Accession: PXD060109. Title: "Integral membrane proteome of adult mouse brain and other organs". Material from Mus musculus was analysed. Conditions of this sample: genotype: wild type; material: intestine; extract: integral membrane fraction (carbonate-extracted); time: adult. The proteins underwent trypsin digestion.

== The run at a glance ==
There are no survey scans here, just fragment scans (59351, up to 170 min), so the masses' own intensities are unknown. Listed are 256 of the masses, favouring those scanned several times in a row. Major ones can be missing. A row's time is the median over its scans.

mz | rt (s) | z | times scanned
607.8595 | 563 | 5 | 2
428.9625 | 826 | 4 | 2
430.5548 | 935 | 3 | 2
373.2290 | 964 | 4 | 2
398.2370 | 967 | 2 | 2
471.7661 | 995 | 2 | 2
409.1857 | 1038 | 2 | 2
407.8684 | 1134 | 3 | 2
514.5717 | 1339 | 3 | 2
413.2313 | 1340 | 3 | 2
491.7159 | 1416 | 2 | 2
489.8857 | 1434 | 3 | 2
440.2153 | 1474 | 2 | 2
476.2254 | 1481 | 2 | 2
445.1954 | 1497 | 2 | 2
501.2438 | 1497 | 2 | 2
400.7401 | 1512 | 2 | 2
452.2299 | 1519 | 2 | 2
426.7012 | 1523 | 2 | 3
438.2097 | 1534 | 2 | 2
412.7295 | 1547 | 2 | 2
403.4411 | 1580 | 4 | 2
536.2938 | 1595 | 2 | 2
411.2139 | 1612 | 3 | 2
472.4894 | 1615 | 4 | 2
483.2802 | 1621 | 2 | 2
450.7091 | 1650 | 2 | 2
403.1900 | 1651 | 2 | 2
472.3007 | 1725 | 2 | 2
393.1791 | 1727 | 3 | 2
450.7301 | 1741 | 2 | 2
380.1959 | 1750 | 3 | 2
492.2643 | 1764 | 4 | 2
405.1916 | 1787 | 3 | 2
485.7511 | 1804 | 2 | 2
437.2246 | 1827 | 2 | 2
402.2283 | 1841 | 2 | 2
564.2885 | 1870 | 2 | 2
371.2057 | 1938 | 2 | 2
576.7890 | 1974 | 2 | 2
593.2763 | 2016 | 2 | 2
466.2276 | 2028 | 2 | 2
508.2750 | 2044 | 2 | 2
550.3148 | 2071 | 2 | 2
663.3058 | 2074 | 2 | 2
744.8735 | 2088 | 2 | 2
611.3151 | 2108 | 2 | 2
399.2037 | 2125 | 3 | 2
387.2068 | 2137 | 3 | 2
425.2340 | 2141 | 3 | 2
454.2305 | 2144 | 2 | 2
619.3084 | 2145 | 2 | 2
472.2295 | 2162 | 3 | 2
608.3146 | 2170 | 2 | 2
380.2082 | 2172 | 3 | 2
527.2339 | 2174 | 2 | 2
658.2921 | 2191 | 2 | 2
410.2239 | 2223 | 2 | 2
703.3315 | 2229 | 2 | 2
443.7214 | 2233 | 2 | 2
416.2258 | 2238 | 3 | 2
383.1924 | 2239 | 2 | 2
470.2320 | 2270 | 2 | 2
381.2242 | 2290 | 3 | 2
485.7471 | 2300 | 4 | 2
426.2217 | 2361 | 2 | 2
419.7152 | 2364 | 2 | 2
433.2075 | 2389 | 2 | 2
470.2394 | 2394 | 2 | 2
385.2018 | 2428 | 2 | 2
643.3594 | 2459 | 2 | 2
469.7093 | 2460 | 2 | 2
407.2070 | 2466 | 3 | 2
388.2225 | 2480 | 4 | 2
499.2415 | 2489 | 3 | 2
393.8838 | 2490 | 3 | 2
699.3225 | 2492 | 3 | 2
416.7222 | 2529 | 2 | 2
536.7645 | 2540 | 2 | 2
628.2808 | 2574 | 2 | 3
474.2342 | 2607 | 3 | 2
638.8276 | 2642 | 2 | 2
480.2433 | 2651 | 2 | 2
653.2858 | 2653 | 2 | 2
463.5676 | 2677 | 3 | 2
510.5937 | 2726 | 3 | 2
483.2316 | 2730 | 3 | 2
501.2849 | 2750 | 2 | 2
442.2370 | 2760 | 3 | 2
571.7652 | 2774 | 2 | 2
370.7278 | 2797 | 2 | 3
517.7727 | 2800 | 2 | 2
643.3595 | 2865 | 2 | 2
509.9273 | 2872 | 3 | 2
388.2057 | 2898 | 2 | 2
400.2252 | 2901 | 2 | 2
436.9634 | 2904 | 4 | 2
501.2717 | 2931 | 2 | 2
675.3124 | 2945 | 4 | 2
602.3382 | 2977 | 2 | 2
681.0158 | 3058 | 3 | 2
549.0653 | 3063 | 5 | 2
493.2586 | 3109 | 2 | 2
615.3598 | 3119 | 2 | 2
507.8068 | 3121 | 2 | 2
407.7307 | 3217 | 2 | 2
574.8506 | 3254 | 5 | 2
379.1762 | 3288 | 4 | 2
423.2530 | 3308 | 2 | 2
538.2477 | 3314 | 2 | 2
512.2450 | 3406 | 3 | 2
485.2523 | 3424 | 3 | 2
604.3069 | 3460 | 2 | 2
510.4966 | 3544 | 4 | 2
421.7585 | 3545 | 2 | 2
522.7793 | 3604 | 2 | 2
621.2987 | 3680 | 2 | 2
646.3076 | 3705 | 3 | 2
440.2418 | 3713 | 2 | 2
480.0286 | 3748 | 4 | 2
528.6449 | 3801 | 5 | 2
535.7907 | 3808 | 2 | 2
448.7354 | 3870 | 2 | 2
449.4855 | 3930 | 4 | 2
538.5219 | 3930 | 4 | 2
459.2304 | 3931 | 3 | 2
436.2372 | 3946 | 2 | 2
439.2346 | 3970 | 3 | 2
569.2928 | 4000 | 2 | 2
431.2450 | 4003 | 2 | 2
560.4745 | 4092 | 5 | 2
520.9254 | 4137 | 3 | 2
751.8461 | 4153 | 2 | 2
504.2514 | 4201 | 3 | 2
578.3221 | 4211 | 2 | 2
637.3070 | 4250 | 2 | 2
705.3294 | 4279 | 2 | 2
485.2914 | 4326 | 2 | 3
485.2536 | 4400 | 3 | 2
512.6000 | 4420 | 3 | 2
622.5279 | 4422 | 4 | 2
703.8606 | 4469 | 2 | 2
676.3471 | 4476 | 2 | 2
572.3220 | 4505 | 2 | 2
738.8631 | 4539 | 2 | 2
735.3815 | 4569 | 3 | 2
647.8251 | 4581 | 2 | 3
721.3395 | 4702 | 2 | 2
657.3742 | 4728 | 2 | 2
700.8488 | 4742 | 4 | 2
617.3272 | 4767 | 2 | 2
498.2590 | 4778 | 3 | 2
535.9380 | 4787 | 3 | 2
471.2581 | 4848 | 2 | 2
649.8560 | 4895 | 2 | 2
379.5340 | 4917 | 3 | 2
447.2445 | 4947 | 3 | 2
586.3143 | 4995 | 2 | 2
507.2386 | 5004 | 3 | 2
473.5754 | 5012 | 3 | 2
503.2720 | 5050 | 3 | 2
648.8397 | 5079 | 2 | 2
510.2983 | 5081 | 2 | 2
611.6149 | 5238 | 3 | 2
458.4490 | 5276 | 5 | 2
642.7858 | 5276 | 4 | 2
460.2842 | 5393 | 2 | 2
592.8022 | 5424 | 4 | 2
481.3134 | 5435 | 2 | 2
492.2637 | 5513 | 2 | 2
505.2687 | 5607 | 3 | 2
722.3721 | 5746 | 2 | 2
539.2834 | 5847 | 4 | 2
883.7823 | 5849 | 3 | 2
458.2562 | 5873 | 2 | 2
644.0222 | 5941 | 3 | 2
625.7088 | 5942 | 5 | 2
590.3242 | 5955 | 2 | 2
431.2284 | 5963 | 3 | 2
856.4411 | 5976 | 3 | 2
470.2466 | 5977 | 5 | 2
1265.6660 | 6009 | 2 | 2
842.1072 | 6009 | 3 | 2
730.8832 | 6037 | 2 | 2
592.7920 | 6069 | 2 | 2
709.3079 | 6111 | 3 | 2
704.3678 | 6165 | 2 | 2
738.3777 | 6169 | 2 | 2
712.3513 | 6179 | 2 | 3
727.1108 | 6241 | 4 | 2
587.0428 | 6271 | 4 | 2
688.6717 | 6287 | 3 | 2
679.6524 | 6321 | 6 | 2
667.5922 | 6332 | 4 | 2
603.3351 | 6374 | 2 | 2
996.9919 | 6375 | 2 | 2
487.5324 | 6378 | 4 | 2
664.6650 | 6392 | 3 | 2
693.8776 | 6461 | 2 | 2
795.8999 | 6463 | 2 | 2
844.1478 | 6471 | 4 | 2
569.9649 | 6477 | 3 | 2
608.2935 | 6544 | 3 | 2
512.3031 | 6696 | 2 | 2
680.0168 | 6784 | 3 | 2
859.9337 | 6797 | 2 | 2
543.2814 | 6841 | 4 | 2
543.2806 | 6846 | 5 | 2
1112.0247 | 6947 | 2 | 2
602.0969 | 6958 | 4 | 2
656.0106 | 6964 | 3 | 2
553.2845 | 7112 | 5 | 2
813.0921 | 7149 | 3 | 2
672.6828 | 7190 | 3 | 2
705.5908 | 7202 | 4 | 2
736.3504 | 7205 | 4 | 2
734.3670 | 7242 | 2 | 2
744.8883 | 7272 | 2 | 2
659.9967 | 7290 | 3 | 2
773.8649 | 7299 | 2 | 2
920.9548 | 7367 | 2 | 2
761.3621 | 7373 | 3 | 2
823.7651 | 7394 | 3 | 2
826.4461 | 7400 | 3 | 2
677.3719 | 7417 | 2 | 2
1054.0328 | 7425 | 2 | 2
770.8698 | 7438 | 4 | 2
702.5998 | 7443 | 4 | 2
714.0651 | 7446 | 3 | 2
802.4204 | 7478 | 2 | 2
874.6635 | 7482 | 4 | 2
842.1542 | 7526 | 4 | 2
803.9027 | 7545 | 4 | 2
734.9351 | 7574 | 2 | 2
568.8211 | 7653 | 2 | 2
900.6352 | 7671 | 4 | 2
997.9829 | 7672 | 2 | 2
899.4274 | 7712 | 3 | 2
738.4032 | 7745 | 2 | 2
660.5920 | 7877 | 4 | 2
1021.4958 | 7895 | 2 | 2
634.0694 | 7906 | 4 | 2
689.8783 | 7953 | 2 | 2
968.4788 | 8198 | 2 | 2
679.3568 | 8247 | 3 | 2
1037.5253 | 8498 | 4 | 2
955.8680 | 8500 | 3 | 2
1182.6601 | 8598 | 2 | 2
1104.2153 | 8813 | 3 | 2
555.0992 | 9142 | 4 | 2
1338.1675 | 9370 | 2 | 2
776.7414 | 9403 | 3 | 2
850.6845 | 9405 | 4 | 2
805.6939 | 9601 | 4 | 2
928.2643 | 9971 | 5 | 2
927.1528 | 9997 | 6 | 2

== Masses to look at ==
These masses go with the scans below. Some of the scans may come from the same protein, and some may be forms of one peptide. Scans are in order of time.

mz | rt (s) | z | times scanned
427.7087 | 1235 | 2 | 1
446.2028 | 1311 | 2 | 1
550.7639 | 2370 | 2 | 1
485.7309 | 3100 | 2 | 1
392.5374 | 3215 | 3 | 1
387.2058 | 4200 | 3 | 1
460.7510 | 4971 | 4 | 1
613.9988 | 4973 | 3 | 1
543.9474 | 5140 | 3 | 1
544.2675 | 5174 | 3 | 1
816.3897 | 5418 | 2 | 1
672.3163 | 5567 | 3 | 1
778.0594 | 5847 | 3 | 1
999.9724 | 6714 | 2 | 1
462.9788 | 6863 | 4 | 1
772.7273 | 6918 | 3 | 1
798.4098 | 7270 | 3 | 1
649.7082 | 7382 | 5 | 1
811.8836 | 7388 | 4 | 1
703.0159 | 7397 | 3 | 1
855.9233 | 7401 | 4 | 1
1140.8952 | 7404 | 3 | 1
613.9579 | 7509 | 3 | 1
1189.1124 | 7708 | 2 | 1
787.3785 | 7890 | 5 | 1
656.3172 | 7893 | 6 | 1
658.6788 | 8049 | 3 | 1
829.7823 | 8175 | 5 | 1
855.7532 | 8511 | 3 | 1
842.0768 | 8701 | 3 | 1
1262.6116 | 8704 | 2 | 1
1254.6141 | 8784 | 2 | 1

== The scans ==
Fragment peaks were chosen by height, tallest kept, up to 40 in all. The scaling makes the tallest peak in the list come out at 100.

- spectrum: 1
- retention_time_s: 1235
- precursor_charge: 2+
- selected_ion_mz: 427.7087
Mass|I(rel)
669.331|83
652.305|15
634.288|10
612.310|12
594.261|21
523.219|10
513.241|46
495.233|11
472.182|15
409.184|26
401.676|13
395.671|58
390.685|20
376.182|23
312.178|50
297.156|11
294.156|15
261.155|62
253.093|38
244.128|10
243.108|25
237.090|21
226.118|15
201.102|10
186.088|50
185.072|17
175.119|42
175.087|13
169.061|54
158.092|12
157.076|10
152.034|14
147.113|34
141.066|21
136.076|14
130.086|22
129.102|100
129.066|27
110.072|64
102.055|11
Peaks accounted for:
y(1)-H2O	129.102
y(6)	669.331
immonium H	110.072
y(2)	261.155
b(2)-NH3	169.061
b(2)	186.088
y(4)	513.241
internal HD	253.093
y(1)	147.113
internal GVHD	409.184
b(3)	243.108
y(3)	376.182
y(1)-NH3	130.086
b(6)	594.261
y(7)-NH3 2+	390.685
internal GVH	294.156
y(6)-NH3	652.305
a(2)	158.092
y(5)	612.310
y(4)-H2O	495.233
y(2)-NH3	244.128
ID: GQGVHDNK, probability 99%
From: Alpha-mannosidase 2 (Man2a1, P27046)

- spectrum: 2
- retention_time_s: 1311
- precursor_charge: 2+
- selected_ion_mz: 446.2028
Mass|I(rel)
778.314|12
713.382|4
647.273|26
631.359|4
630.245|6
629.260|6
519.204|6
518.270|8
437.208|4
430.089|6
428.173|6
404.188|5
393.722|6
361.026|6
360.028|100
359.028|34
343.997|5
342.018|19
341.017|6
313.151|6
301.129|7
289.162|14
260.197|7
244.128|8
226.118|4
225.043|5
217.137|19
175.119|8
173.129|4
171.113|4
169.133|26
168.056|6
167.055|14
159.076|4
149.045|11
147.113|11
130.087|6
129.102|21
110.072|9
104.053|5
Peaks accounted for:
y(5)	647.273
a(2)	217.137
y(2)	289.162
y(6)	778.314
y(1)	175.119
y(5)-NH3	630.245
y(5)-H2O	629.260
immonium M	104.053
y(3)	404.188
ID: LMQDDNR, probability 98%
From: Alpha-mannosidase 2 (Man2a1, P27046) (or a close relative)

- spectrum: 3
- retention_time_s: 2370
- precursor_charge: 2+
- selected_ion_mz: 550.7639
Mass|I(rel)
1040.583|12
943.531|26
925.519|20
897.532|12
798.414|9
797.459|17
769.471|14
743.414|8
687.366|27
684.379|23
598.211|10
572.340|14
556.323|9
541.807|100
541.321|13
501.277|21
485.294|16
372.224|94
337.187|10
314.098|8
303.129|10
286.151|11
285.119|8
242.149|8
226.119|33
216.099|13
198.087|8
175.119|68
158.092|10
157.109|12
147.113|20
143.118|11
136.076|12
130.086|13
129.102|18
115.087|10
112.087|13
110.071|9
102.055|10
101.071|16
Peaks accounted for:
y(3)	372.224
y(6)	687.366
y(1)	147.113
y(1)-H2O	129.102
immonium Q	101.071
y(5)	572.340
y(1)-NH3	130.086
internal SSQ	303.129
b(6)-H2O	598.211
y(7)-NH3	798.414
internal SSQ-H2O	285.119
ID: [Gln->pyro-Glu]-QSSQDSLPQK, probability 90%
From: Alpha-mannosidase 2 (Man2a1, P27046)
Looks chimeric with: RSLQAQLQR (2+, m/z 550.32): y(1) 175.119, b(5) 556.323, b(6) 684.379, y(6) 743.414, b(7) 797.459, b(8) 925.519, y(8) 943.531

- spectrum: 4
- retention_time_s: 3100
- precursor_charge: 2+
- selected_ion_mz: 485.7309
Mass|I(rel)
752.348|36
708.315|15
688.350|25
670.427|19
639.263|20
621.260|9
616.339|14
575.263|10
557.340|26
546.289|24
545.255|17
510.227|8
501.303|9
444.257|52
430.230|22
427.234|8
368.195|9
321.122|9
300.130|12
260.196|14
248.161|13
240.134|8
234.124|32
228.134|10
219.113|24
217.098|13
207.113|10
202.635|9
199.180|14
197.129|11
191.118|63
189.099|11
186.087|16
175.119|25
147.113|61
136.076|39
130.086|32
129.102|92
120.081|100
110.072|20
Peaks accounted for:
immonium F	120.081
y(1)-H2O	129.102
a(2)	191.118
y(1)	147.113
y(6)	752.348
y(1)-NH3	130.086
y(6)-CH4SO	688.350
b(2)	219.113
y(5)	639.263
y(2)	248.161
y(5)-CH4SO	575.263
y(5)-H2O	621.260
y(4)	510.227
ID: AFLEM[Oxidation]DTK, probability 99%
From: Alpha-mannosidase 2 (Man2a1, P27046)
Looks chimeric with: GGGQIIPTAR (2+, m/z 485.28): y(1) 175.119, b(4) 300.130, y(4) 444.257, y(5) 557.340, y(6) 670.427

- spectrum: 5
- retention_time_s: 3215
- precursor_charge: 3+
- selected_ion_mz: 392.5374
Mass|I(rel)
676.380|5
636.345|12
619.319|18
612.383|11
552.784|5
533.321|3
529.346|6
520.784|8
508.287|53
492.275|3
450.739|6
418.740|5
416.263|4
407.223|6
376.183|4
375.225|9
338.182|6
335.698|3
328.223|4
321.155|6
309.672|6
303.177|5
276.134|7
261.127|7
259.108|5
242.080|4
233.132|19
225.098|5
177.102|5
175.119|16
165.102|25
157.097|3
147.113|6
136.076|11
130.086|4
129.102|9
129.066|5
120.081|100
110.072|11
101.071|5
Peaks accounted for:
immonium F	120.081
internal M[Oxidation]L-CO	233.132
y(1)	175.119
y(5)-CH4SO	612.383
immonium H	110.072
y(6)-CH4SO 2+	375.225
y(9)-CH4SO 2+	520.784
internal M[Oxidation]L	261.127
b(3)	276.134
y(4)	529.346
y(6) 2+	407.223
y(7) 2+	450.739
y(7)-CH4SO 2+	418.740
internal SH	225.098
y(9) 2+	552.784
b(2)	129.066
y(5)	676.380
a(2)	101.071
y(2)	303.177
y(3)	416.263
ID: AGFSHM[Oxidation]LIQR, probability 99%
From: Alpha-mannosidase 2 (Man2a1, P27046)

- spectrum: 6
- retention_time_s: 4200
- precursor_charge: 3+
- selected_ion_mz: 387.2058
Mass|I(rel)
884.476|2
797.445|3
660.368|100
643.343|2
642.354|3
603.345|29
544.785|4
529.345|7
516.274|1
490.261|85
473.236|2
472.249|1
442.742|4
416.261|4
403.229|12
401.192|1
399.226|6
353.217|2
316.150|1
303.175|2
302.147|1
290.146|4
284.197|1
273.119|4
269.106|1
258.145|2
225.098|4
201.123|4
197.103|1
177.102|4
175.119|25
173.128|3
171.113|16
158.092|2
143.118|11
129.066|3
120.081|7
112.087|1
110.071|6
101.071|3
Compared with scan 5, the neutral mass is about 15.99 Da lighter. Shared peaks include scan 5's b(2), y(1), y(2), y(3) and y(4). Moved by the same mass, divided by the ion's charge: scan 5's y(6) 2+ to 399.226, y(7) 2+ to 442.742, y(9) 2+ to 544.785.
Peaks accounted for:
y(1)	175.119
y(4)	529.345
immonium F	120.081
immonium H	110.071
y(6) 2+	399.226
y(9) 2+	544.785
y(3)	416.261
y(7) 2+	442.742
b(2)	129.066
a(2)	101.071
y(6)	797.445
y(7)	884.476
y(2)	303.175
y(1)-NH3	158.092
y(8) 2+	516.274
immonium R-NH3	112.087
ID: AGFSHMLIQR, probability 99%
From: Alpha-mannosidase 2 (Man2a1, P27046)

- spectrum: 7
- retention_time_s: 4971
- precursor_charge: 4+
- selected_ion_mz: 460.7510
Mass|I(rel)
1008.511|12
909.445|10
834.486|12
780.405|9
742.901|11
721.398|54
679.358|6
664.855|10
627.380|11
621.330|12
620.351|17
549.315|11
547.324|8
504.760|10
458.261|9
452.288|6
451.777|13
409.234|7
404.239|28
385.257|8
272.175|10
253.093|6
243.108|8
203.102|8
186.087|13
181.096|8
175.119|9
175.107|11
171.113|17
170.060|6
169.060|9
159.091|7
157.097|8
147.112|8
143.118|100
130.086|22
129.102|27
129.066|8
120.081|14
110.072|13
Peaks accounted for:
a(2)	143.118
y(6)	721.398
internal GV-CO	129.102
y(5)	620.351
b(2)	171.113
immonium F	120.081
immonium H	110.072
internal GQ	186.087
y(7)	834.486
y(4)	549.315
y(13) 2+	742.901
y(11) 2+	664.855
y(1)	175.119
internal GV	157.097
internal GQG	243.108
y(7)-NH3 2+	409.234
internal HD	253.093
ID: GLGQGVHDNKITANLFR, probability 99%
From: Alpha-mannosidase 2 (Man2a1, P27046)
Looks chimeric with: TTGIVETHFTFK (3+, m/z 460.91): y(1) 147.112, b(2) 203.102, y(5) 679.358, y(6) 780.405, y(7) 909.445, y(8) 1008.511

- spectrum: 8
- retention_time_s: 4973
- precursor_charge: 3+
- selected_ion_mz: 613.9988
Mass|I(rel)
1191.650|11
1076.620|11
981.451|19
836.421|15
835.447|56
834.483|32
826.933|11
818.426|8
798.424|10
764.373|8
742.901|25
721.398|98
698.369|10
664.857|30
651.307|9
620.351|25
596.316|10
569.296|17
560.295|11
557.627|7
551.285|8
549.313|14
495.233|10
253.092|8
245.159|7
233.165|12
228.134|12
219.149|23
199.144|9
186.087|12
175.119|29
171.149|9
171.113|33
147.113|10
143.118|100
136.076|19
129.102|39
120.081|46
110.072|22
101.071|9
Same neutral mass as scan 7, at another charge and at about the same time. Recurring here: that scan's b(2), y(1), y(4), y(5), y(6), y(7), y(11) 2+ and y(13) 2+.
Peaks accounted for:
a(2)	143.118
y(6)	721.398
y(15) 2+	835.447
immonium F	120.081
b(2)	171.113
y(7)	834.483
y(11) 2+	664.857
y(1)	175.119
y(5)	620.351
y(13) 2+	742.901
immonium H	110.072
y(4)	549.313
internal GQ	186.087
b(3)	228.134
y(15)-NH3 2+	826.933
b(11) 2+	560.295
y(10)	1191.650
y(9)	1076.620
y(14)-NH3 2+	798.424
internal HDNK	495.233
immonium Q	101.071
internal HD	253.092
b(8)	764.373
ID: GLGQGVHDNKITANLFR, probability 99%
From: Alpha-mannosidase 2 (Man2a1, P27046)

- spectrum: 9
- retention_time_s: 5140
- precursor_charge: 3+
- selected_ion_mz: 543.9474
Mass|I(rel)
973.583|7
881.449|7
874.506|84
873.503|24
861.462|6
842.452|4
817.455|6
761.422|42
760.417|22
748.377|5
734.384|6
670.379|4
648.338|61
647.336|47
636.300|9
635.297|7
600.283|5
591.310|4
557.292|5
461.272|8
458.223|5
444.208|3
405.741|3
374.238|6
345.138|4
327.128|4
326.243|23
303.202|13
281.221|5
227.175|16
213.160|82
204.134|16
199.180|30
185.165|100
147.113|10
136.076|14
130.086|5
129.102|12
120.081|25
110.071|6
Peaks accounted for:
immonium F	120.081
immonium Y	136.076
y(1)-H2O	129.102
y(1)	147.113
b(5)	636.300
y(7)	881.449
y(6)	734.384
y(7)-CH4SO	817.455
y(1)-NH3	130.086
ID: DKTQYIFNNM[Oxidation]VLK, probability 90%
From: Alpha-mannosidase 2 (Man2a1, P27046)
Looks chimeric with: LVLLGESAVGK (2+, m/z 543.33): y(2) 204.134, b(2) 213.160, y(3) 303.202, b(3) 326.243, y(4) 374.238, y(5) 461.272, y(7) 647.336, y(8) 760.417, y(9) 873.503

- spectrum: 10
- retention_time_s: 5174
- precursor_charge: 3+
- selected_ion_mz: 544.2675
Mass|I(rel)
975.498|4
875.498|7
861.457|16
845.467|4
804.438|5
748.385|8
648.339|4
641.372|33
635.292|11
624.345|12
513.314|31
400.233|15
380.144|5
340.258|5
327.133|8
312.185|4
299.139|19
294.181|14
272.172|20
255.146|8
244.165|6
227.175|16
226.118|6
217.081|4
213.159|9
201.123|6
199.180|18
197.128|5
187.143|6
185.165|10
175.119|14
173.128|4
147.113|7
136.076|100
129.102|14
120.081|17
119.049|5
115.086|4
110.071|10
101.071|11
Peaks accounted for:
immonium Y	136.076
y(5)	641.372
y(4)	513.314
y(2)	272.172
a(2)	299.139
y(7)	861.457
y(3)	400.233
y(1)	175.119
y(5)-NH3	624.345
immonium Q	101.071
y(2)-NH3	255.146
b(2)	327.133
internal QP	226.118
y(6)	804.438
internal YTD	380.144
y(8)	975.498
internal TD	217.081
ID: YYTDLNGYQIQPR, probability 99%
From: Alpha-mannosidase 2 (Man2a1, P27046)

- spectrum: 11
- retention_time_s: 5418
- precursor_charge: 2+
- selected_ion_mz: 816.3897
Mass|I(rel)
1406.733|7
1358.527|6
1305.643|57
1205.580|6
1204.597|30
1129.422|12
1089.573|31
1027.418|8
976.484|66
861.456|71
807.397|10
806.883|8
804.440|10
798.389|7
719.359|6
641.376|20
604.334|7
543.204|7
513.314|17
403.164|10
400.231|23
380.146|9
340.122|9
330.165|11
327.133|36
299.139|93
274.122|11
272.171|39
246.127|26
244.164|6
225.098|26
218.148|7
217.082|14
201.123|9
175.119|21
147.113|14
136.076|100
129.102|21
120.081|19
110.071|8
Compared with scan 10, this peptide measures about 0.98 Da heavier. Shared peaks include scan 10's b(2), y(1), y(2), y(3), y(4), y(5), y(6) and y(7). Shifted by that mass: scan 10's y(8) to 976.484.
Peaks accounted for:
immonium Y	136.076
a(2)	299.139
y(7)	861.456
y(8)	976.484
y(11)	1305.643
y(2)	272.171
b(2)	327.133
y(9)	1089.573
y(10)	1204.597
y(3)	400.231
y(1)	175.119
y(5)	641.376
y(4)	513.314
internal TD	217.082
internal TDL	330.165
y(6)	804.440
internal YTD	380.146
b(4)	543.204
ID: YYTDLN[Deamidated]GYQIQPR, probability 99%
From: Alpha-mannosidase 2 (Man2a1, P27046)

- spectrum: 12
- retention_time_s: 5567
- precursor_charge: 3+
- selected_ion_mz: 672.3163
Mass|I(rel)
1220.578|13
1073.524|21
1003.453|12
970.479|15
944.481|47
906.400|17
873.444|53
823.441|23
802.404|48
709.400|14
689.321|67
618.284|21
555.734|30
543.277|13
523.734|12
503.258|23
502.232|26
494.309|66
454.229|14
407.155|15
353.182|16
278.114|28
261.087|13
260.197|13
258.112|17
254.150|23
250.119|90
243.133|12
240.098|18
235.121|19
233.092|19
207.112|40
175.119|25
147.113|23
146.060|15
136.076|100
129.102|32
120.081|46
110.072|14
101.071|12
Peaks accounted for:
immonium Y	136.076
a(2)	250.119
y(4)	494.309
immonium F	120.081
y(1)-H2O	129.102
b(2)	278.114
y(1)	147.113
y(7)	823.441
internal PH	235.121
y(8)	970.479
b(3)	407.155
immonium H	110.072
y(6)	709.400
y(2)	260.197
b(2)-NH3	261.087
y(10)	1220.578
immonium Q	101.071
ID: NYEQLFSYM[Oxidation]NSQPHLK, probability 99%
From: Alpha-mannosidase 2 (Man2a1, P27046)
Looks chimeric with: ASLEAAIADAEQR (2+, m/z 672.84): y(1) 175.119, y(4) 503.258, b(6) 543.277, y(5) 618.284, y(6) 689.321, y(7) 802.404, y(8) 873.444, y(9) 944.481, y(10) 1073.524

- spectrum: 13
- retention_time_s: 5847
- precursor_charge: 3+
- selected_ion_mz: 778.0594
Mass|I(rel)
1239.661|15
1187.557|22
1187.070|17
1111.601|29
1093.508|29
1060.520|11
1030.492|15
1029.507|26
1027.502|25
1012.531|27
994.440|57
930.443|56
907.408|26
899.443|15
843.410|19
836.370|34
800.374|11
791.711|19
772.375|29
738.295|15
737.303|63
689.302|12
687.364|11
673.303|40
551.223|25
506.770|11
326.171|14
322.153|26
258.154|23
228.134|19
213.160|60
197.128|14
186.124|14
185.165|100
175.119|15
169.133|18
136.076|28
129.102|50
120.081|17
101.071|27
Peaks accounted for:
a(2)	185.165
y(5)	737.303
b(2)	213.160
y(8)	994.440
y(8)-CH4SO	930.443
y(5)-CH4SO	673.303
y(6)	836.370
y(9)	1093.508
p-NH3 3+	772.375
b(11)	1111.601
b(10)	1012.531
immonium Q	101.071
y(2)	322.153
y(7)	907.408
y(9)-CH4SO	1029.507
y(4)	551.223
y(2)-CH4SO	258.154
y(7)-CH4SO	843.410
internal VQ	228.134
internal PV-CO	169.133
y(1)	175.119
b(12)	1239.661
internal PVE	326.171
internal GK	186.124
internal PV	197.128
b(7)	687.364
b(10) 2+	506.770
ID: VLSDSGKPVEVQVSAVWNDM[Oxidation]R, probability 99%
From: Alpha-mannosidase 2 (Man2a1, P27046)

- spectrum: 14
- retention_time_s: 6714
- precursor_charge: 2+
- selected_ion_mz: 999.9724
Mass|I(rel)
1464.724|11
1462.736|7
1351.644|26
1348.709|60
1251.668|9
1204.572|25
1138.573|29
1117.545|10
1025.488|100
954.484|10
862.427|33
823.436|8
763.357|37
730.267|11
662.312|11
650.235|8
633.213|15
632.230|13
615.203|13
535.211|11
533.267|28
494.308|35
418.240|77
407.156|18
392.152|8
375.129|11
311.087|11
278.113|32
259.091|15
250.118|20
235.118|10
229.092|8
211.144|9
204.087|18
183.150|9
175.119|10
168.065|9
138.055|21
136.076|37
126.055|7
Against scan 12, the neutral mass is about 16.00 Da lighter. Shared peaks include that scan's b(2), b(3), y(4) and y(7). Shifted by that mass: that scan's y(8) to 954.484, y(10) to 1204.572.
Peaks accounted for:
immonium Y	136.076
y(4)	494.308
b(2)	278.113
y(11)	1351.644
y(10)	1204.572
a(2)	250.118
b(3)	407.156
y(12)	1464.724
b(4)	535.211
y(9)	1117.545
y(8)	954.484
y(7)	823.436
ID: NYEQLFSYMNSQPHLK, probability 99%
From: Alpha-mannosidase 2 (Man2a1, P27046)

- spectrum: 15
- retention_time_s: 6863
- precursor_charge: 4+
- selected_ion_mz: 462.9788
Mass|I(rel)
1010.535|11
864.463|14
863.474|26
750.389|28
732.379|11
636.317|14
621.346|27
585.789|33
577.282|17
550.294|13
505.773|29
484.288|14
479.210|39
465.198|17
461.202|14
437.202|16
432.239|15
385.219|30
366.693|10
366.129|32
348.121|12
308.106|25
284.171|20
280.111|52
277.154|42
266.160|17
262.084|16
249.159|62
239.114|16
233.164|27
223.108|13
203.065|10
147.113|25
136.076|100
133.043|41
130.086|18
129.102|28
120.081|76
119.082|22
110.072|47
Peaks accounted for:
immonium Y	136.076
immonium F	120.081
a(2)	249.159
internal C[Carbamidomethyl]F-CO	280.111
immonium H	110.072
b(2)	277.154
immonium C(cam)	133.043
b(4)	479.210
y(9) 2+	585.789
internal YSD	366.129
y(3)	385.219
y(8) 2+	505.773
y(1)-H2O	129.102
y(6)	750.389
y(5)	621.346
y(7)	863.474
y(1)	147.113
internal C[Carbamidomethyl]F	308.106
y(2)	284.171
y(1)-NH3	130.086
internal YSDV	465.198
y(9)-NH3 2+	577.282
y(2)-H2O	266.160
internal TH	239.114
internal TC[Carbamidomethyl]	262.084
y(7) 2+	432.239
y(10) 2+	636.317
y(4)	484.288
b(4)-H2O	461.202
internal YSD-H2O	348.121
y(6)-H2O	732.379
y(8)	1010.535
internal SD	203.065
y(6)-H2O 2+	366.693
ID: IYSDVTC[Carbamidomethyl]FLEHVTHK, probability 99%
From: Alpha-mannosidase 2 (Man2a1, P27046)

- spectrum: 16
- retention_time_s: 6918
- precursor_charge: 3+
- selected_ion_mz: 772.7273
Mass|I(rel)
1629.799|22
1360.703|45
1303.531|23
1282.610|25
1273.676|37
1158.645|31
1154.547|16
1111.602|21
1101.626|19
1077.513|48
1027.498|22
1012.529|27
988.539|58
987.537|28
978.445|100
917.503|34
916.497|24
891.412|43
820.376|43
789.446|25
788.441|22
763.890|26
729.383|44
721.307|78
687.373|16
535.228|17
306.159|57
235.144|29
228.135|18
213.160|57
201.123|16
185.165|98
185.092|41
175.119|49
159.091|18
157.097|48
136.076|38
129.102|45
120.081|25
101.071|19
Compared with scan 13, the neutral mass is about 16.00 Da lighter. Shared peaks include that scan's b(2), b(7), b(10), b(11) and y(1). Shifted by that mass: that scan's y(2) to 306.159, y(4) to 535.228, y(5) to 721.307, y(6) to 820.376, y(7) to 891.412.
Peaks accounted for:
y(8)	978.445
a(2)	185.165
y(5)	721.307
y(2)	306.159
b(2)	213.160
y(1)	175.119
y(9)	1077.513
y(6)	820.376
y(7)	891.412
b(10)	1012.529
y(14)	1629.799
b(11)	1111.602
immonium Q	101.071
immonium W	159.091
internal VQ	228.135
y(4)	535.228
internal LS	201.123
b(7)	687.373
ID: VLSDSGKPVEVQVSAVWNDMR, probability 99%
From: Alpha-mannosidase 2 (Man2a1, P27046)

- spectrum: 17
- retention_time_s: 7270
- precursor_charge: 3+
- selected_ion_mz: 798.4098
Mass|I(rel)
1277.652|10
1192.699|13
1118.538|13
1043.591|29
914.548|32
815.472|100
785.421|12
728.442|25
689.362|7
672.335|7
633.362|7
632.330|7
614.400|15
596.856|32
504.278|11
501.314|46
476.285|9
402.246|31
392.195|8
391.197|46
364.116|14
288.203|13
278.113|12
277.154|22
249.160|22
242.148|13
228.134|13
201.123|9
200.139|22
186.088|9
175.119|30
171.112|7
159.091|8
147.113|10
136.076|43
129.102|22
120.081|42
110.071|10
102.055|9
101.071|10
Peaks accounted for:
y(7)	815.472
y(4)	501.314
b(3)	391.197
immonium Y	136.076
y(8)	914.548
y(3)	402.246
y(1)	175.119
y(9)	1043.591
y(6)	728.442
internal NI-CO	200.139
a(2)	249.160
b(2)	277.154
y(5)	614.400
internal SM[Oxidation]E	364.116
internal NI	228.134
internal IQ	242.148
y(2)	288.203
b(7)-NH3	785.421
internal YN	278.113
b(4)	504.278
immonium Q	101.071
y(11)	1277.652
internal QG	186.088
immonium E	102.055
a(4)	476.285
b(6)	689.362
internal GI	171.112
b(6)-NH3	672.335
ID: LYNIQGIEGQSM[Oxidation]EVSNIVNIR, probability 99%
From: Alpha-mannosidase 2 (Man2a1, P27046)

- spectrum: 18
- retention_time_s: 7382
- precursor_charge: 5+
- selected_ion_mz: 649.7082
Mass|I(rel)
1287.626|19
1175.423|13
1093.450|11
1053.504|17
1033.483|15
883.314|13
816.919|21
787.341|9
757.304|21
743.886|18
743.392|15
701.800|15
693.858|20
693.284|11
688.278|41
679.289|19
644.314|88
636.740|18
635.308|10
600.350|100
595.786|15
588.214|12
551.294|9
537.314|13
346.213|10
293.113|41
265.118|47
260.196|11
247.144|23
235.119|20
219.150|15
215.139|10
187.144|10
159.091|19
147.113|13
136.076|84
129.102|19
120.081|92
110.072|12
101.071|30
Peaks accounted for:
y(5)	600.350
immonium F	120.081
y(11) 2+	644.314
immonium Y	136.076
a(2)	265.118
b(2)	293.113
internal PHSHND	688.278
immonium Q	101.071
internal VF	247.144
b(12) 2+	757.304
y(14) 2+	816.919
y(12) 2+	693.858
internal PH	235.119
y(11)	1287.626
immonium W	159.091
y(1)-H2O	129.102
b(10) 2+	636.740
y(9)	1053.504
y(10) 2+	595.786
internal VF-CO	219.150
y(13) 2+	743.392
b(26) 3+	1033.483
y(1)	147.113
b(9)	1175.423
b(9) 2+	588.214
immonium H	110.072
y(2)	260.196
b(11) 2+	693.284
y(11)-H2O 2+	635.308
internal VFV	346.213
ID: YEADEWDHEPLQVFVVPHSHNDPGWLK, probability 99%
From: Alpha-mannosidase 2 (Man2a1, P27046)

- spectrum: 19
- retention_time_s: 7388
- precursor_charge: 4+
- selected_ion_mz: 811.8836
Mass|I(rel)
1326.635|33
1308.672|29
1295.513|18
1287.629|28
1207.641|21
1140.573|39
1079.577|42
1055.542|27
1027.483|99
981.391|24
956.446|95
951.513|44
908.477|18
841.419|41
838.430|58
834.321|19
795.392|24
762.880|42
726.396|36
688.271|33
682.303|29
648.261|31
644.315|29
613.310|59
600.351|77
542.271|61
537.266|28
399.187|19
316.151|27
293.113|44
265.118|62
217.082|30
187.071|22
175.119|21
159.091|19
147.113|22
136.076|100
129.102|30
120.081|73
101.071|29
The same neutral mass as scan 18, at another charge and at about the same time. The peaks in common include scan 18's b(2), y(1), y(5), y(11) and y(11) 2+.
Peaks accounted for:
immonium Y	136.076
y(5)	600.351
immonium F	120.081
a(2)	265.118
b(2)	293.113
y(1)-H2O	129.102
immonium Q	101.071
y(11) 2+	644.315
y(11)	1287.629
y(1)	147.113
immonium W	159.091
ID: YEADEWDHEPLQVFVVPHSHNDPGWLK, probability 60%
From: Alpha-mannosidase 2 (Man2a1, P27046), if the peptide is right

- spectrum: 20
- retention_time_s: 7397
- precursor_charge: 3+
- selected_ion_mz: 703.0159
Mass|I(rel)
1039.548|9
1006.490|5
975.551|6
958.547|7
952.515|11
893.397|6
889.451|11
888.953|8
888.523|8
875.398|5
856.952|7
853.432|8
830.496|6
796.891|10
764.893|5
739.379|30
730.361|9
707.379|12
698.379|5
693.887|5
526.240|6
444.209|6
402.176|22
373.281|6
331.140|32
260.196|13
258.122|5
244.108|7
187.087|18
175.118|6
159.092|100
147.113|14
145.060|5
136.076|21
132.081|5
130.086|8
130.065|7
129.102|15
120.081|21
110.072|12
Peaks accounted for:
immonium W	159.092
b(3)	331.140
y(13) 2+	739.379
b(4)	402.176
immonium Y	136.076
immonium F	120.081
y(1)-H2O	129.102
y(1)	147.113
y(2)	260.196
y(13)-CH4SO 2+	707.379
immonium H	110.072
y(8)	952.515
y(16) 2+ 13C	889.451
y(14) 2+	796.891
y(9)	1039.548
y(16) 2+	888.953
y(8)-CH4SO	888.523
y(1)-NH3	130.086
y(15) 2+	853.432
internal GW	244.108
y(16)-CH4SO 2+	856.952
y(9)-CH4SO	975.551
internal PFGHS	526.240
y(3)	373.281
y(14)-CH4SO 2+	764.893
internal WA	258.122
b(2)	145.060
ID: SGWAIDPFGHSPTM[Oxidation]AYLLK, probability 99%
From: Alpha-mannosidase 2 (Man2a1, P27046)

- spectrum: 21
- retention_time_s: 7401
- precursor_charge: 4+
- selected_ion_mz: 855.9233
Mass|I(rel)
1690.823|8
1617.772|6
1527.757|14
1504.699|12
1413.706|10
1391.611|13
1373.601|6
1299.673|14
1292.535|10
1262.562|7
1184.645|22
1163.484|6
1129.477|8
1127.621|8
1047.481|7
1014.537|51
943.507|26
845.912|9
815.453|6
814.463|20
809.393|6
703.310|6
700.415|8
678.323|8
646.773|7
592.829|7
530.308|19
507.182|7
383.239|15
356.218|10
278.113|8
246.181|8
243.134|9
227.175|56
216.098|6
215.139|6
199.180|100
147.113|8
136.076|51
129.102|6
Peaks accounted for:
a(2)	199.180
b(2)	227.175
immonium Y	136.076
y(9)	1014.537
y(8)	943.507
y(11)	1184.645
y(7)	814.463
y(4)	530.308
y(3)	383.239
y(14)	1527.757
y(12)	1299.673
y(13)	1413.706
b(3)	356.218
y(15) 2+	845.912
internal LE	243.134
y(6)	700.415
y(1)	147.113
internal YN	278.113
b(13) 2+	678.323
y(15)	1690.823
y(2)	246.181
y(10)	1127.621
internal YNND	507.182
y(11) 2+	592.829
y(5) 3+	215.139
internal SQ	216.098
b(15) 2+	809.393
b(15)	1617.772
y(1)-H2O	129.102
ID: ILESQSSSSHLADYVLYNNDGLAENGIFHVK, probability 99%
From: Alpha-mannosidase 2 (Man2a1, P27046)

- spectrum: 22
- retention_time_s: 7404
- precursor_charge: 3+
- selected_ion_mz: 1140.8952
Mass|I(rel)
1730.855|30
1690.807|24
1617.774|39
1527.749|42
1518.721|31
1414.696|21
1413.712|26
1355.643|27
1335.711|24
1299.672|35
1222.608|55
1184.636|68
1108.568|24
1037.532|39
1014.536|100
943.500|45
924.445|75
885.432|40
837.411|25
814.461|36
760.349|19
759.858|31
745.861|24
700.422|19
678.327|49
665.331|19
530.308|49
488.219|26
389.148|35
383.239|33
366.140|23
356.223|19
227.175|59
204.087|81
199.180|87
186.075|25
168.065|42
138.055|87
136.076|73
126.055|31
The same neutral mass as scan 21, in a different charge state and at about the same time. Recurring here: that scan's y(7), y(8), y(9), y(11), y(12), y(13), y(14) and y(15).
Peaks accounted for:
y(9)	1014.536
a(2)	199.180
immonium Y	136.076
y(11)	1184.636
b(2)	227.175
b(12)-H2O	1222.608
y(4)	530.308
b(13) 2+	678.327
y(8)	943.500
y(14)	1527.749
b(15)	1617.774
y(7)	814.461
y(12)	1299.672
y(3)	383.239
b(14) 2+	759.858
b(14)	1518.721
b(16)	1730.855
b(13)	1355.643
y(13)	1413.712
y(15)-NH3 2+	837.411
y(15)	1690.807
y(6)	700.422
b(3)	356.223
ID: ILESQSSSSHLADYVLYNNDGLAENGIFHVK, probability 99%
From: Alpha-mannosidase 2 (Man2a1, P27046)

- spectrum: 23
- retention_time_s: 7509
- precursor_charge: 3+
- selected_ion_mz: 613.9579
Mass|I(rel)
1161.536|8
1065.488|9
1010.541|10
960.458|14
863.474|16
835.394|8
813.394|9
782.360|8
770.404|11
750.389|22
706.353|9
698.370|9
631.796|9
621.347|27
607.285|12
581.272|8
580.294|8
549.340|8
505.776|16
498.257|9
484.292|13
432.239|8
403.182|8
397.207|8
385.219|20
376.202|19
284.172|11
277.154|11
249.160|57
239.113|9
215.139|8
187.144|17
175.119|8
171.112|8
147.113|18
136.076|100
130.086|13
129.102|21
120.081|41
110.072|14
Against scan 15, the neutral mass is about 9.03 Da lighter. The peaks in common include that scan's y(3), y(4), y(5), y(6), y(7), y(7) 2+, y(8) and y(8) 2+. Shifted by that mass, divided by the ion's charge: scan 15's y(9) 2+ to 581.272, y(10) 2+ to 631.796.
Peaks accounted for:
immonium Y	136.076
a(2)	249.160
immonium F	120.081
y(5)	621.347
y(6)	750.389
y(1)-H2O	129.102
y(3)	385.219
y(1)	147.113
y(7)	863.474
y(8) 2+	505.776
immonium H	110.072
y(1)-NH3	130.086
y(4)	484.292
y(2)	284.172
b(2)	277.154
y(8)	1010.541
internal TH	239.113
y(10) 2+	631.796
y(9)	1161.536
y(7) 2+	432.239
internal SDVT	403.182
y(9) 2+	581.272
y(13) 2+	782.360
ID: IYSDVTC[Trioxidation]FLEHVTHK, probability 90%
From: Alpha-mannosidase 2 (Man2a1, P27046)

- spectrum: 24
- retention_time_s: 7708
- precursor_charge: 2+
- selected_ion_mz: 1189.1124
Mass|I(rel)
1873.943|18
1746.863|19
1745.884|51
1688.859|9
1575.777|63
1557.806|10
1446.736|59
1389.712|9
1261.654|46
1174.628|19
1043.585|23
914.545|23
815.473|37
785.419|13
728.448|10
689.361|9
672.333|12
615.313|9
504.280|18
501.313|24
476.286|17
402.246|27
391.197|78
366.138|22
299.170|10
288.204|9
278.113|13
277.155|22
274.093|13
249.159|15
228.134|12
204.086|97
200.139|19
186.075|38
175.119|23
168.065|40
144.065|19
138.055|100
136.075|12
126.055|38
Against scan 17, the neutral mass is about 16.00 Da lighter. Shared peaks include scan 17's y(1), y(2), y(3), y(4), y(6), y(7), y(8) and y(9). Shifted by that mass: that scan's y(11) to 1261.654.
Peaks accounted for:
b(3)	391.197
y(14)	1575.777
y(13)	1446.736
y(16)	1745.884
y(11)	1261.654
y(7)	815.473
y(3)	402.246
y(4)	501.313
y(9)	1043.585
y(8)	914.545
y(1)	175.119
b(2)	277.155
y(10)	1174.628
internal NI-CO	200.139
y(17)	1873.943
b(4)	504.280
a(4)	476.286
a(2)	249.159
b(7)-NH3	785.419
internal YN	278.113
internal NI	228.134
b(6)-NH3	672.333
immonium Y	136.075
y(6)	728.448
internal IQG	299.170
y(12)	1389.712
y(2)	288.204
b(6)	689.361
b(5)-NH3	615.313
y(15)	1688.859
ID: LYNIQGIEGQSMEVSNIVNIR, probability 99%
From: Alpha-mannosidase 2 (Man2a1, P27046)

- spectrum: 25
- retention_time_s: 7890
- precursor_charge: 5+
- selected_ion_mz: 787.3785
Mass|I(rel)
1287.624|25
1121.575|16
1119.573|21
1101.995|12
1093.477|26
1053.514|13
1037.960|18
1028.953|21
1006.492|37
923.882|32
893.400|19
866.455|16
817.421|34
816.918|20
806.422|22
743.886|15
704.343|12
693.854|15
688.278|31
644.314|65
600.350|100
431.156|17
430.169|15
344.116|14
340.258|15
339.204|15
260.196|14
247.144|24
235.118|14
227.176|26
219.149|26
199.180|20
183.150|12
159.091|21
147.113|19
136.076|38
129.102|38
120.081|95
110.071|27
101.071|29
Relative to scan 18, the neutral mass is about 688.35 Da heavier. Shared peaks include scan 18's y(1), y(2), y(5), y(9), y(11), y(11) 2+, y(12) 2+ and y(14) 2+.
Peaks accounted for:
y(5)	600.350
immonium F	120.081
y(11) 2+	644.314
y(1)-H2O	129.102
immonium Y	136.076
y(14) 2+ 13C	817.421
b(15)-NH3 2+	923.882
internal PHSHND	688.278
a(1)	101.071
immonium H	110.071
internal VF-CO	219.149
y(11)	1287.624
internal VF	247.144
b(17)-NH3 2+	1028.953
immonium W	159.091
y(14) 2+	816.918
y(1)	147.113
b(4)-NH3	431.156
y(15) 2+	866.455
b(4)-H2O	430.169
y(12) 2+	693.854
internal PLQ	339.204
internal PH	235.118
y(2)	260.196
y(9)	1053.514
ID: QGFDIKYEADEWDHEPLQVFVVPHSHNDPGWLK, probability 90%
From: Alpha-mannosidase 2 (Man2a1, P27046)

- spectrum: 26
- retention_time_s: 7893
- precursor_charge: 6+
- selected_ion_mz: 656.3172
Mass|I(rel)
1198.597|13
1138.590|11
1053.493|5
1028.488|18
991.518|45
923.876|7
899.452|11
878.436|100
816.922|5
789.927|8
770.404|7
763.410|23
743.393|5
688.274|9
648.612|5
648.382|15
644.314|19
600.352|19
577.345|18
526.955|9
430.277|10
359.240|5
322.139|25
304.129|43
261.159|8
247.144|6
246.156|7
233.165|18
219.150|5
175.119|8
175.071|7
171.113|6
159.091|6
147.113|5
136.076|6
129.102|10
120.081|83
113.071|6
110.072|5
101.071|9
Same neutral mass as scan 25, at another charge and at about the same time. The peaks in common include that scan's y(1), y(5), y(9), y(11) 2+ and y(14) 2+.
Peaks accounted for:
immonium F	120.081
y(5)	600.352
y(11) 2+	644.314
y(1)-H2O	129.102
a(1)	101.071
b(15)-NH3 2+	923.876
immonium Y	136.076
immonium W	159.091
y(14) 2+	816.922
immonium H	110.072
y(1)	147.113
y(9)	1053.493
y(13) 2+	743.393
ID: QGFDIKYEADEWDHEPLQVFVVPHSHNDPGWLK, probability 60%
From: Alpha-mannosidase 2 (Man2a1, P27046), if the peptide is right
Looks chimeric with: SSFIDDAFALAR (2+, m/z 656.83): b(2) 175.071, y(1) 175.119, y(2) 246.156, b(3) 322.139, y(3) 359.240, y(4) 430.277, y(5) 577.345, y(6) 648.382, y(7) 763.410, y(8) 878.436, y(9) 991.518, y(10) 1138.590

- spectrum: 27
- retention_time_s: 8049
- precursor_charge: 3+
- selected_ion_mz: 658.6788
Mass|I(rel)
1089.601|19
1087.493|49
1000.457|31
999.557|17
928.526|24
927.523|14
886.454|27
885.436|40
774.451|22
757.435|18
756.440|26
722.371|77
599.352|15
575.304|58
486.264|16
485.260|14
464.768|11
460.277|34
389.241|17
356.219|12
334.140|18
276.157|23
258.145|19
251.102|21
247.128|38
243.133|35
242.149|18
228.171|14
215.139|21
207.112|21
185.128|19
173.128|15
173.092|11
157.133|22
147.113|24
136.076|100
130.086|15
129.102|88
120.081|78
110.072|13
Peaks accounted for:
immonium Y	136.076
y(1)-H2O	129.102
immonium F	120.081
y(6)	722.371
y(5)	575.304
y(9)	1087.493
y(7)	885.436
internal LE	243.133
y(4)	460.277
y(8)	1000.457
b(7)-H2O	756.440
y(1)	147.113
y(2)	276.157
b(7)	774.451
internal AL-CO	157.133
internal TL	215.139
y(2)-H2O	258.145
internal AL	185.128
b(10)	1089.601
internal IQ	242.149
internal FDA	334.140
y(3)	389.241
y(1)-NH3	130.086
b(5)-NH3	599.352
b(2)	228.171
ID: VKIQFGTLSDYFDALEK, probability 99%
From: Alpha-mannosidase 2 (Man2a1, P27046)

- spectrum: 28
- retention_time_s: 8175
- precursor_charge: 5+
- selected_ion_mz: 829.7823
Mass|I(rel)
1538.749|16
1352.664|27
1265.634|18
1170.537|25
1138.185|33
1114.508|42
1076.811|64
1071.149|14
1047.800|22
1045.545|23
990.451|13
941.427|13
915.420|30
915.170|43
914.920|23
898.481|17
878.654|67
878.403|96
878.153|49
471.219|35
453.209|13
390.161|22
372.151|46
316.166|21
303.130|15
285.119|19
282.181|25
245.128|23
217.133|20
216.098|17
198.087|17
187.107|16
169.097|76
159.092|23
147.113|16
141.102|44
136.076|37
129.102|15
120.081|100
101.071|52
Peaks accounted for:
immonium F	120.081
internal PA	169.097
y(26) 3+	1076.811
immonium Q	101.071
b(4)-H2O	372.151
internal PA-CO	141.102
y(27) 3+	1114.508
immonium Y	136.076
b(5)-H2O	471.219
y(28) 3+	1138.185
y(11)	1352.664
internal PAL	282.181
y(18) 2+	1170.537
internal FP	245.128
immonium W	159.092
y(8)	1045.545
b(4)	390.161
y(25) 3+	1047.800
internal FPA	316.166
internal FP-CO	217.133
b(3)-H2O	285.119
y(10)	1265.634
y(7)	898.481
internal SQ	216.098
internal SQ-H2O	198.087
internal SV	187.107
y(12)	1538.749
y(1)	147.113
y(1)-H2O	129.102
b(3)	303.130
y(23) 3+	990.451
y(22) 3+	941.427
ID: SSQSVFPALSGDFFTYADRDDHYWSGYFTSRPFYK, probability 90%
From: Alpha-mannosidase 2 (Man2a1, P27046)

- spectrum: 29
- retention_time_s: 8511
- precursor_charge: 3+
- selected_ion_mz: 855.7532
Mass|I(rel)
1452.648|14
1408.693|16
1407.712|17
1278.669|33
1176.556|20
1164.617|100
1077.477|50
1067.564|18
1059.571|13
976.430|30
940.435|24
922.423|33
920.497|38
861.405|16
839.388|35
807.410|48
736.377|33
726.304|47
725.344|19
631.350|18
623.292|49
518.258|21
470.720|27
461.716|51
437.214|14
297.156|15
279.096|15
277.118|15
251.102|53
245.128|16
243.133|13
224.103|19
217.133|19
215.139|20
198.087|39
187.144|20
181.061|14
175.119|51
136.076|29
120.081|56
Peaks accounted for:
y(9)	1164.617
immonium F	120.081
y(1)	175.119
y(4)	623.292
y(6)	807.410
y(7)	920.497
y(10)	1278.669
y(5)	736.377
y(8)	1067.564
y(11)	1407.712
y(3)	437.214
ID: [Carbamidomethyl]-NMVDAGDAITIENPFLAIWFDR, probability 10%; NM[Carbamidomethyl]VDAGDAITIENPFLAIWFDR, probability 10%; NMVDAGD[Carbamidomethyl]AITIENPFLAIWFDR, probability 10%; NMVD[Carbamidomethyl]AGDAITIENPFLAIWFDR, probability 10%
From: Alpha-mannosidase 2 (Man2a1, P27046), if the peptide is right

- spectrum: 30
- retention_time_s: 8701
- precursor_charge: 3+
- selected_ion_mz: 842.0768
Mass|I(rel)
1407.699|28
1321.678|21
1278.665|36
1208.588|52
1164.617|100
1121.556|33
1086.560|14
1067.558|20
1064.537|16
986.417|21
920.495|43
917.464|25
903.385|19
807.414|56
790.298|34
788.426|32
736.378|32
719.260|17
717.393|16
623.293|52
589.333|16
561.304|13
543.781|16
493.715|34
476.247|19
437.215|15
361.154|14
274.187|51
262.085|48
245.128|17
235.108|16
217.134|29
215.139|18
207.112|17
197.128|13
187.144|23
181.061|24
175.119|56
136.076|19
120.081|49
Peaks accounted for:
y(9)	1164.617
y(1)	175.119
y(6)	807.414
y(4)	623.293
immonium F	120.081
b(2)	262.085
y(7)	920.495
y(10)	1278.665
b(8)	790.298
y(5)	736.378
internal PF-CO	217.134
y(11)	1407.699
internal IT-CO	187.144
b(10)-H2O	986.417
y(8)	1067.558
b(9)	903.385
internal IT	215.139
b(7)	719.260
internal PF	245.128
y(3)	437.215
b(3)	361.154
internal IT-H2O	197.128
ID: NM[Oxidation]VDAGDAITIENPFLAIWFDR, probability 99%
From: Alpha-mannosidase 2 (Man2a1, P27046)
Looks chimeric with: YGVQLSQIQSVISGFEAQLSDVR (3+, m/z 842.11): y(2) 274.187, y(4) 476.247, b(5) 561.304, y(5) 589.333, y(6) 717.393, y(7) 788.426, y(8) 917.464, y(9) 1064.537, y(10) 1121.556, y(11) 1208.588, y(12) 1321.678

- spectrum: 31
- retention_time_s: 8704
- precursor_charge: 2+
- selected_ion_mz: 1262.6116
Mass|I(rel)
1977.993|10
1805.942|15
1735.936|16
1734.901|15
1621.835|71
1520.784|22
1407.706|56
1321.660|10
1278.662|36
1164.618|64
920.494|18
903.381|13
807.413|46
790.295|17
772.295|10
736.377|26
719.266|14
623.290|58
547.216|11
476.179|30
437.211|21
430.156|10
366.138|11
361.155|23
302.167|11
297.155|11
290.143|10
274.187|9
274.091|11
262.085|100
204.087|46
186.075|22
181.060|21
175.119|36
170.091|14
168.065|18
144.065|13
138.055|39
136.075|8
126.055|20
The same neutral mass as scan 30, in a different charge state and at about the same time. The peaks in common include that scan's y(3), y(4), y(5), y(6), y(7), y(9), y(10) and y(11).
Peaks accounted for:
b(2)	262.085
y(13)	1621.835
y(9)	1164.618
y(4)	623.290
y(11)	1407.706
y(6)	807.413
y(1)	175.119
y(10)	1278.662
b(4)	476.179
y(5)	736.377
b(3)	361.155
y(12)	1520.784
y(3)	437.211
y(7)	920.494
b(8)	790.295
y(14)	1734.901
y(15)	1805.942
b(7)	719.266
b(9)	903.381
b(3)-CH4SO	297.155
b(5)	547.216
b(8)-H2O	772.295
y(17)	1977.993
y(2)	290.143
ID: NM[Oxidation]VDAGDAITIENPFLAIWFDR, probability 99%
From: Alpha-mannosidase 2 (Man2a1, P27046)

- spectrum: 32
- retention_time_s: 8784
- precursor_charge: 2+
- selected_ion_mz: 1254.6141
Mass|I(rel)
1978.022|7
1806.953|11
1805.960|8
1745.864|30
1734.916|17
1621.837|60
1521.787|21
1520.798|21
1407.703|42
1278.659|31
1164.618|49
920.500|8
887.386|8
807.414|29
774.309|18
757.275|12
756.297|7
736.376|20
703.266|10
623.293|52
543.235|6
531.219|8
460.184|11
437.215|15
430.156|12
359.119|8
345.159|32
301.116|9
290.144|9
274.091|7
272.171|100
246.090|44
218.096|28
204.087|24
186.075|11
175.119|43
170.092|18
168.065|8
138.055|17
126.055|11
Relative to scan 30, the neutral mass is about 15.99 Da lighter. The peaks in common include scan 30's y(3), y(4), y(5), y(6), y(7), y(9), y(10) and y(11). Shifted by that mass: scan 30's b(2) to 246.090, b(3) to 345.159, b(7) to 703.266, b(8) to 774.309, b(9) to 887.386.
Peaks accounted for:
y(13)	1621.837
y(4)	623.293
y(9)	1164.618
b(2)	246.090
y(1)	175.119
y(11)	1407.703
b(3)	345.159
y(10)	1278.659
y(6)	807.414
a(2)	218.096
y(12)	1520.798
y(5)	736.376
b(8)	774.309
y(14)	1734.916
y(3)	437.215
b(8)-NH3	757.275
b(4)	460.184
y(15) 13C	1806.953
b(7)	703.266
y(2)	290.144
y(15)	1805.960
y(7)	920.500
b(5)	531.219
b(9)	887.386
internal DAGD	359.119
y(17)	1978.022
b(8)-H2O	756.297
ID: NMVDAGDAITIENPFLAIWFDR, probability 99%
From: Alpha-mannosidase 2 (Man2a1, P27046)

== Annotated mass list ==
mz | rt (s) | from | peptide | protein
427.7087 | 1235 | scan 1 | GQGVHDNK | Man2a1
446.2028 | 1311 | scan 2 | LMQDDNR | Man2a1 (or a close relative)
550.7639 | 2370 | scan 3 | [Gln->pyro-Glu]-QSSQDSLPQK | Man2a1
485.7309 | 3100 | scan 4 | AFLEM[Oxidation]DTK | Man2a1
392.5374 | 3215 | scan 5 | AGFSHM[Oxidation]LIQR | Man2a1
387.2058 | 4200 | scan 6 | AGFSHMLIQR | Man2a1
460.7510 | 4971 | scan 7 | GLGQGVHDNKITANLFR | Man2a1
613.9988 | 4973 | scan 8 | GLGQGVHDNKITANLFR | Man2a1
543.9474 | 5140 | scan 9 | DKTQYIFNNM[Oxidation]VLK | Man2a1
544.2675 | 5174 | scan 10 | YYTDLNGYQIQPR | Man2a1
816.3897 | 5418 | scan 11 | YYTDLN[Deamidated]GYQIQPR | Man2a1
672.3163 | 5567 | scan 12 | NYEQLFSYM[Oxidation]NSQPHLK | Man2a1
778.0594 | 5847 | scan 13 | VLSDSGKPVEVQVSAVWNDM[Oxidation]R | Man2a1
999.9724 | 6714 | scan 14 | NYEQLFSYMNSQPHLK | Man2a1
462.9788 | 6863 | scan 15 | IYSDVTC[Carbamidomethyl]FLEHVTHK | Man2a1
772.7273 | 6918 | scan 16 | VLSDSGKPVEVQVSAVWNDMR | Man2a1
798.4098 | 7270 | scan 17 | LYNIQGIEGQSM[Oxidation]EVSNIVNIR | Man2a1
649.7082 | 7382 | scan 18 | YEADEWDHEPLQVFVVPHSHNDPGWLK | Man2a1
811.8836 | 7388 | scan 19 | YEADEWDHEPLQVFVVPHSHNDPGWLK (uncertain) | Man2a1, if the peptide is right
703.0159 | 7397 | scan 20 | SGWAIDPFGHSPTM[Oxidation]AYLLK | Man2a1
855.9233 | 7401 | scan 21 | ILESQSSSSHLADYVLYNNDGLAENGIFHVK | Man2a1
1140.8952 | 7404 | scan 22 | ILESQSSSSHLADYVLYNNDGLAENGIFHVK | Man2a1
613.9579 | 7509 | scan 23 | IYSDVTC[Trioxidation]FLEHVTHK | Man2a1
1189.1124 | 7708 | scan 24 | LYNIQGIEGQSMEVSNIVNIR | Man2a1
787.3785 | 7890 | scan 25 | QGFDIKYEADEWDHEPLQVFVVPHSHNDPGWLK | Man2a1
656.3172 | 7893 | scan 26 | QGFDIKYEADEWDHEPLQVFVVPHSHNDPGWLK (uncertain) | Man2a1, if the peptide is right
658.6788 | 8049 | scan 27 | VKIQFGTLSDYFDALEK | Man2a1
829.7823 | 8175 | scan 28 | SSQSVFPALSGDFFTYADRDDHYWSGYFTSRPFYK | Man2a1
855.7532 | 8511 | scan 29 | [Carbamidomethyl]-NMVDAGDAITIENPFLAIWFDR (only a guess) | Man2a1, if the peptide is right
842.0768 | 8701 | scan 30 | NM[Oxidation]VDAGDAITIENPFLAIWFDR | Man2a1
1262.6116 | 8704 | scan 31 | NM[Oxidation]VDAGDAITIENPFLAIWFDR | Man2a1
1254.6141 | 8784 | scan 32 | NMVDAGDAITIENPFLAIWFDR | Man2a1

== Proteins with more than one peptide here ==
- Scans 1, 2, 3, 4, 5, 6, 7, 8, 9, 10, 11, 12, 13, 14, 15, 16, 17, 18, 20, 21, 22, 23, 24, 25, 27, 28, 30, 31 and 32: 19 peptides of Alpha-mannosidase 2 (Man2a1, P27046). These scans cover residues 149-181, 189-201, 283-301, 303-312, 440-472, 480-514, 620-637, 675-695, 720-772, 835-849, 852-872, 893-905 and 959-982 of its 1150 residues. 1 of the peptides could also come from a close relative. Scans 19, 26 and 29 may belong here too.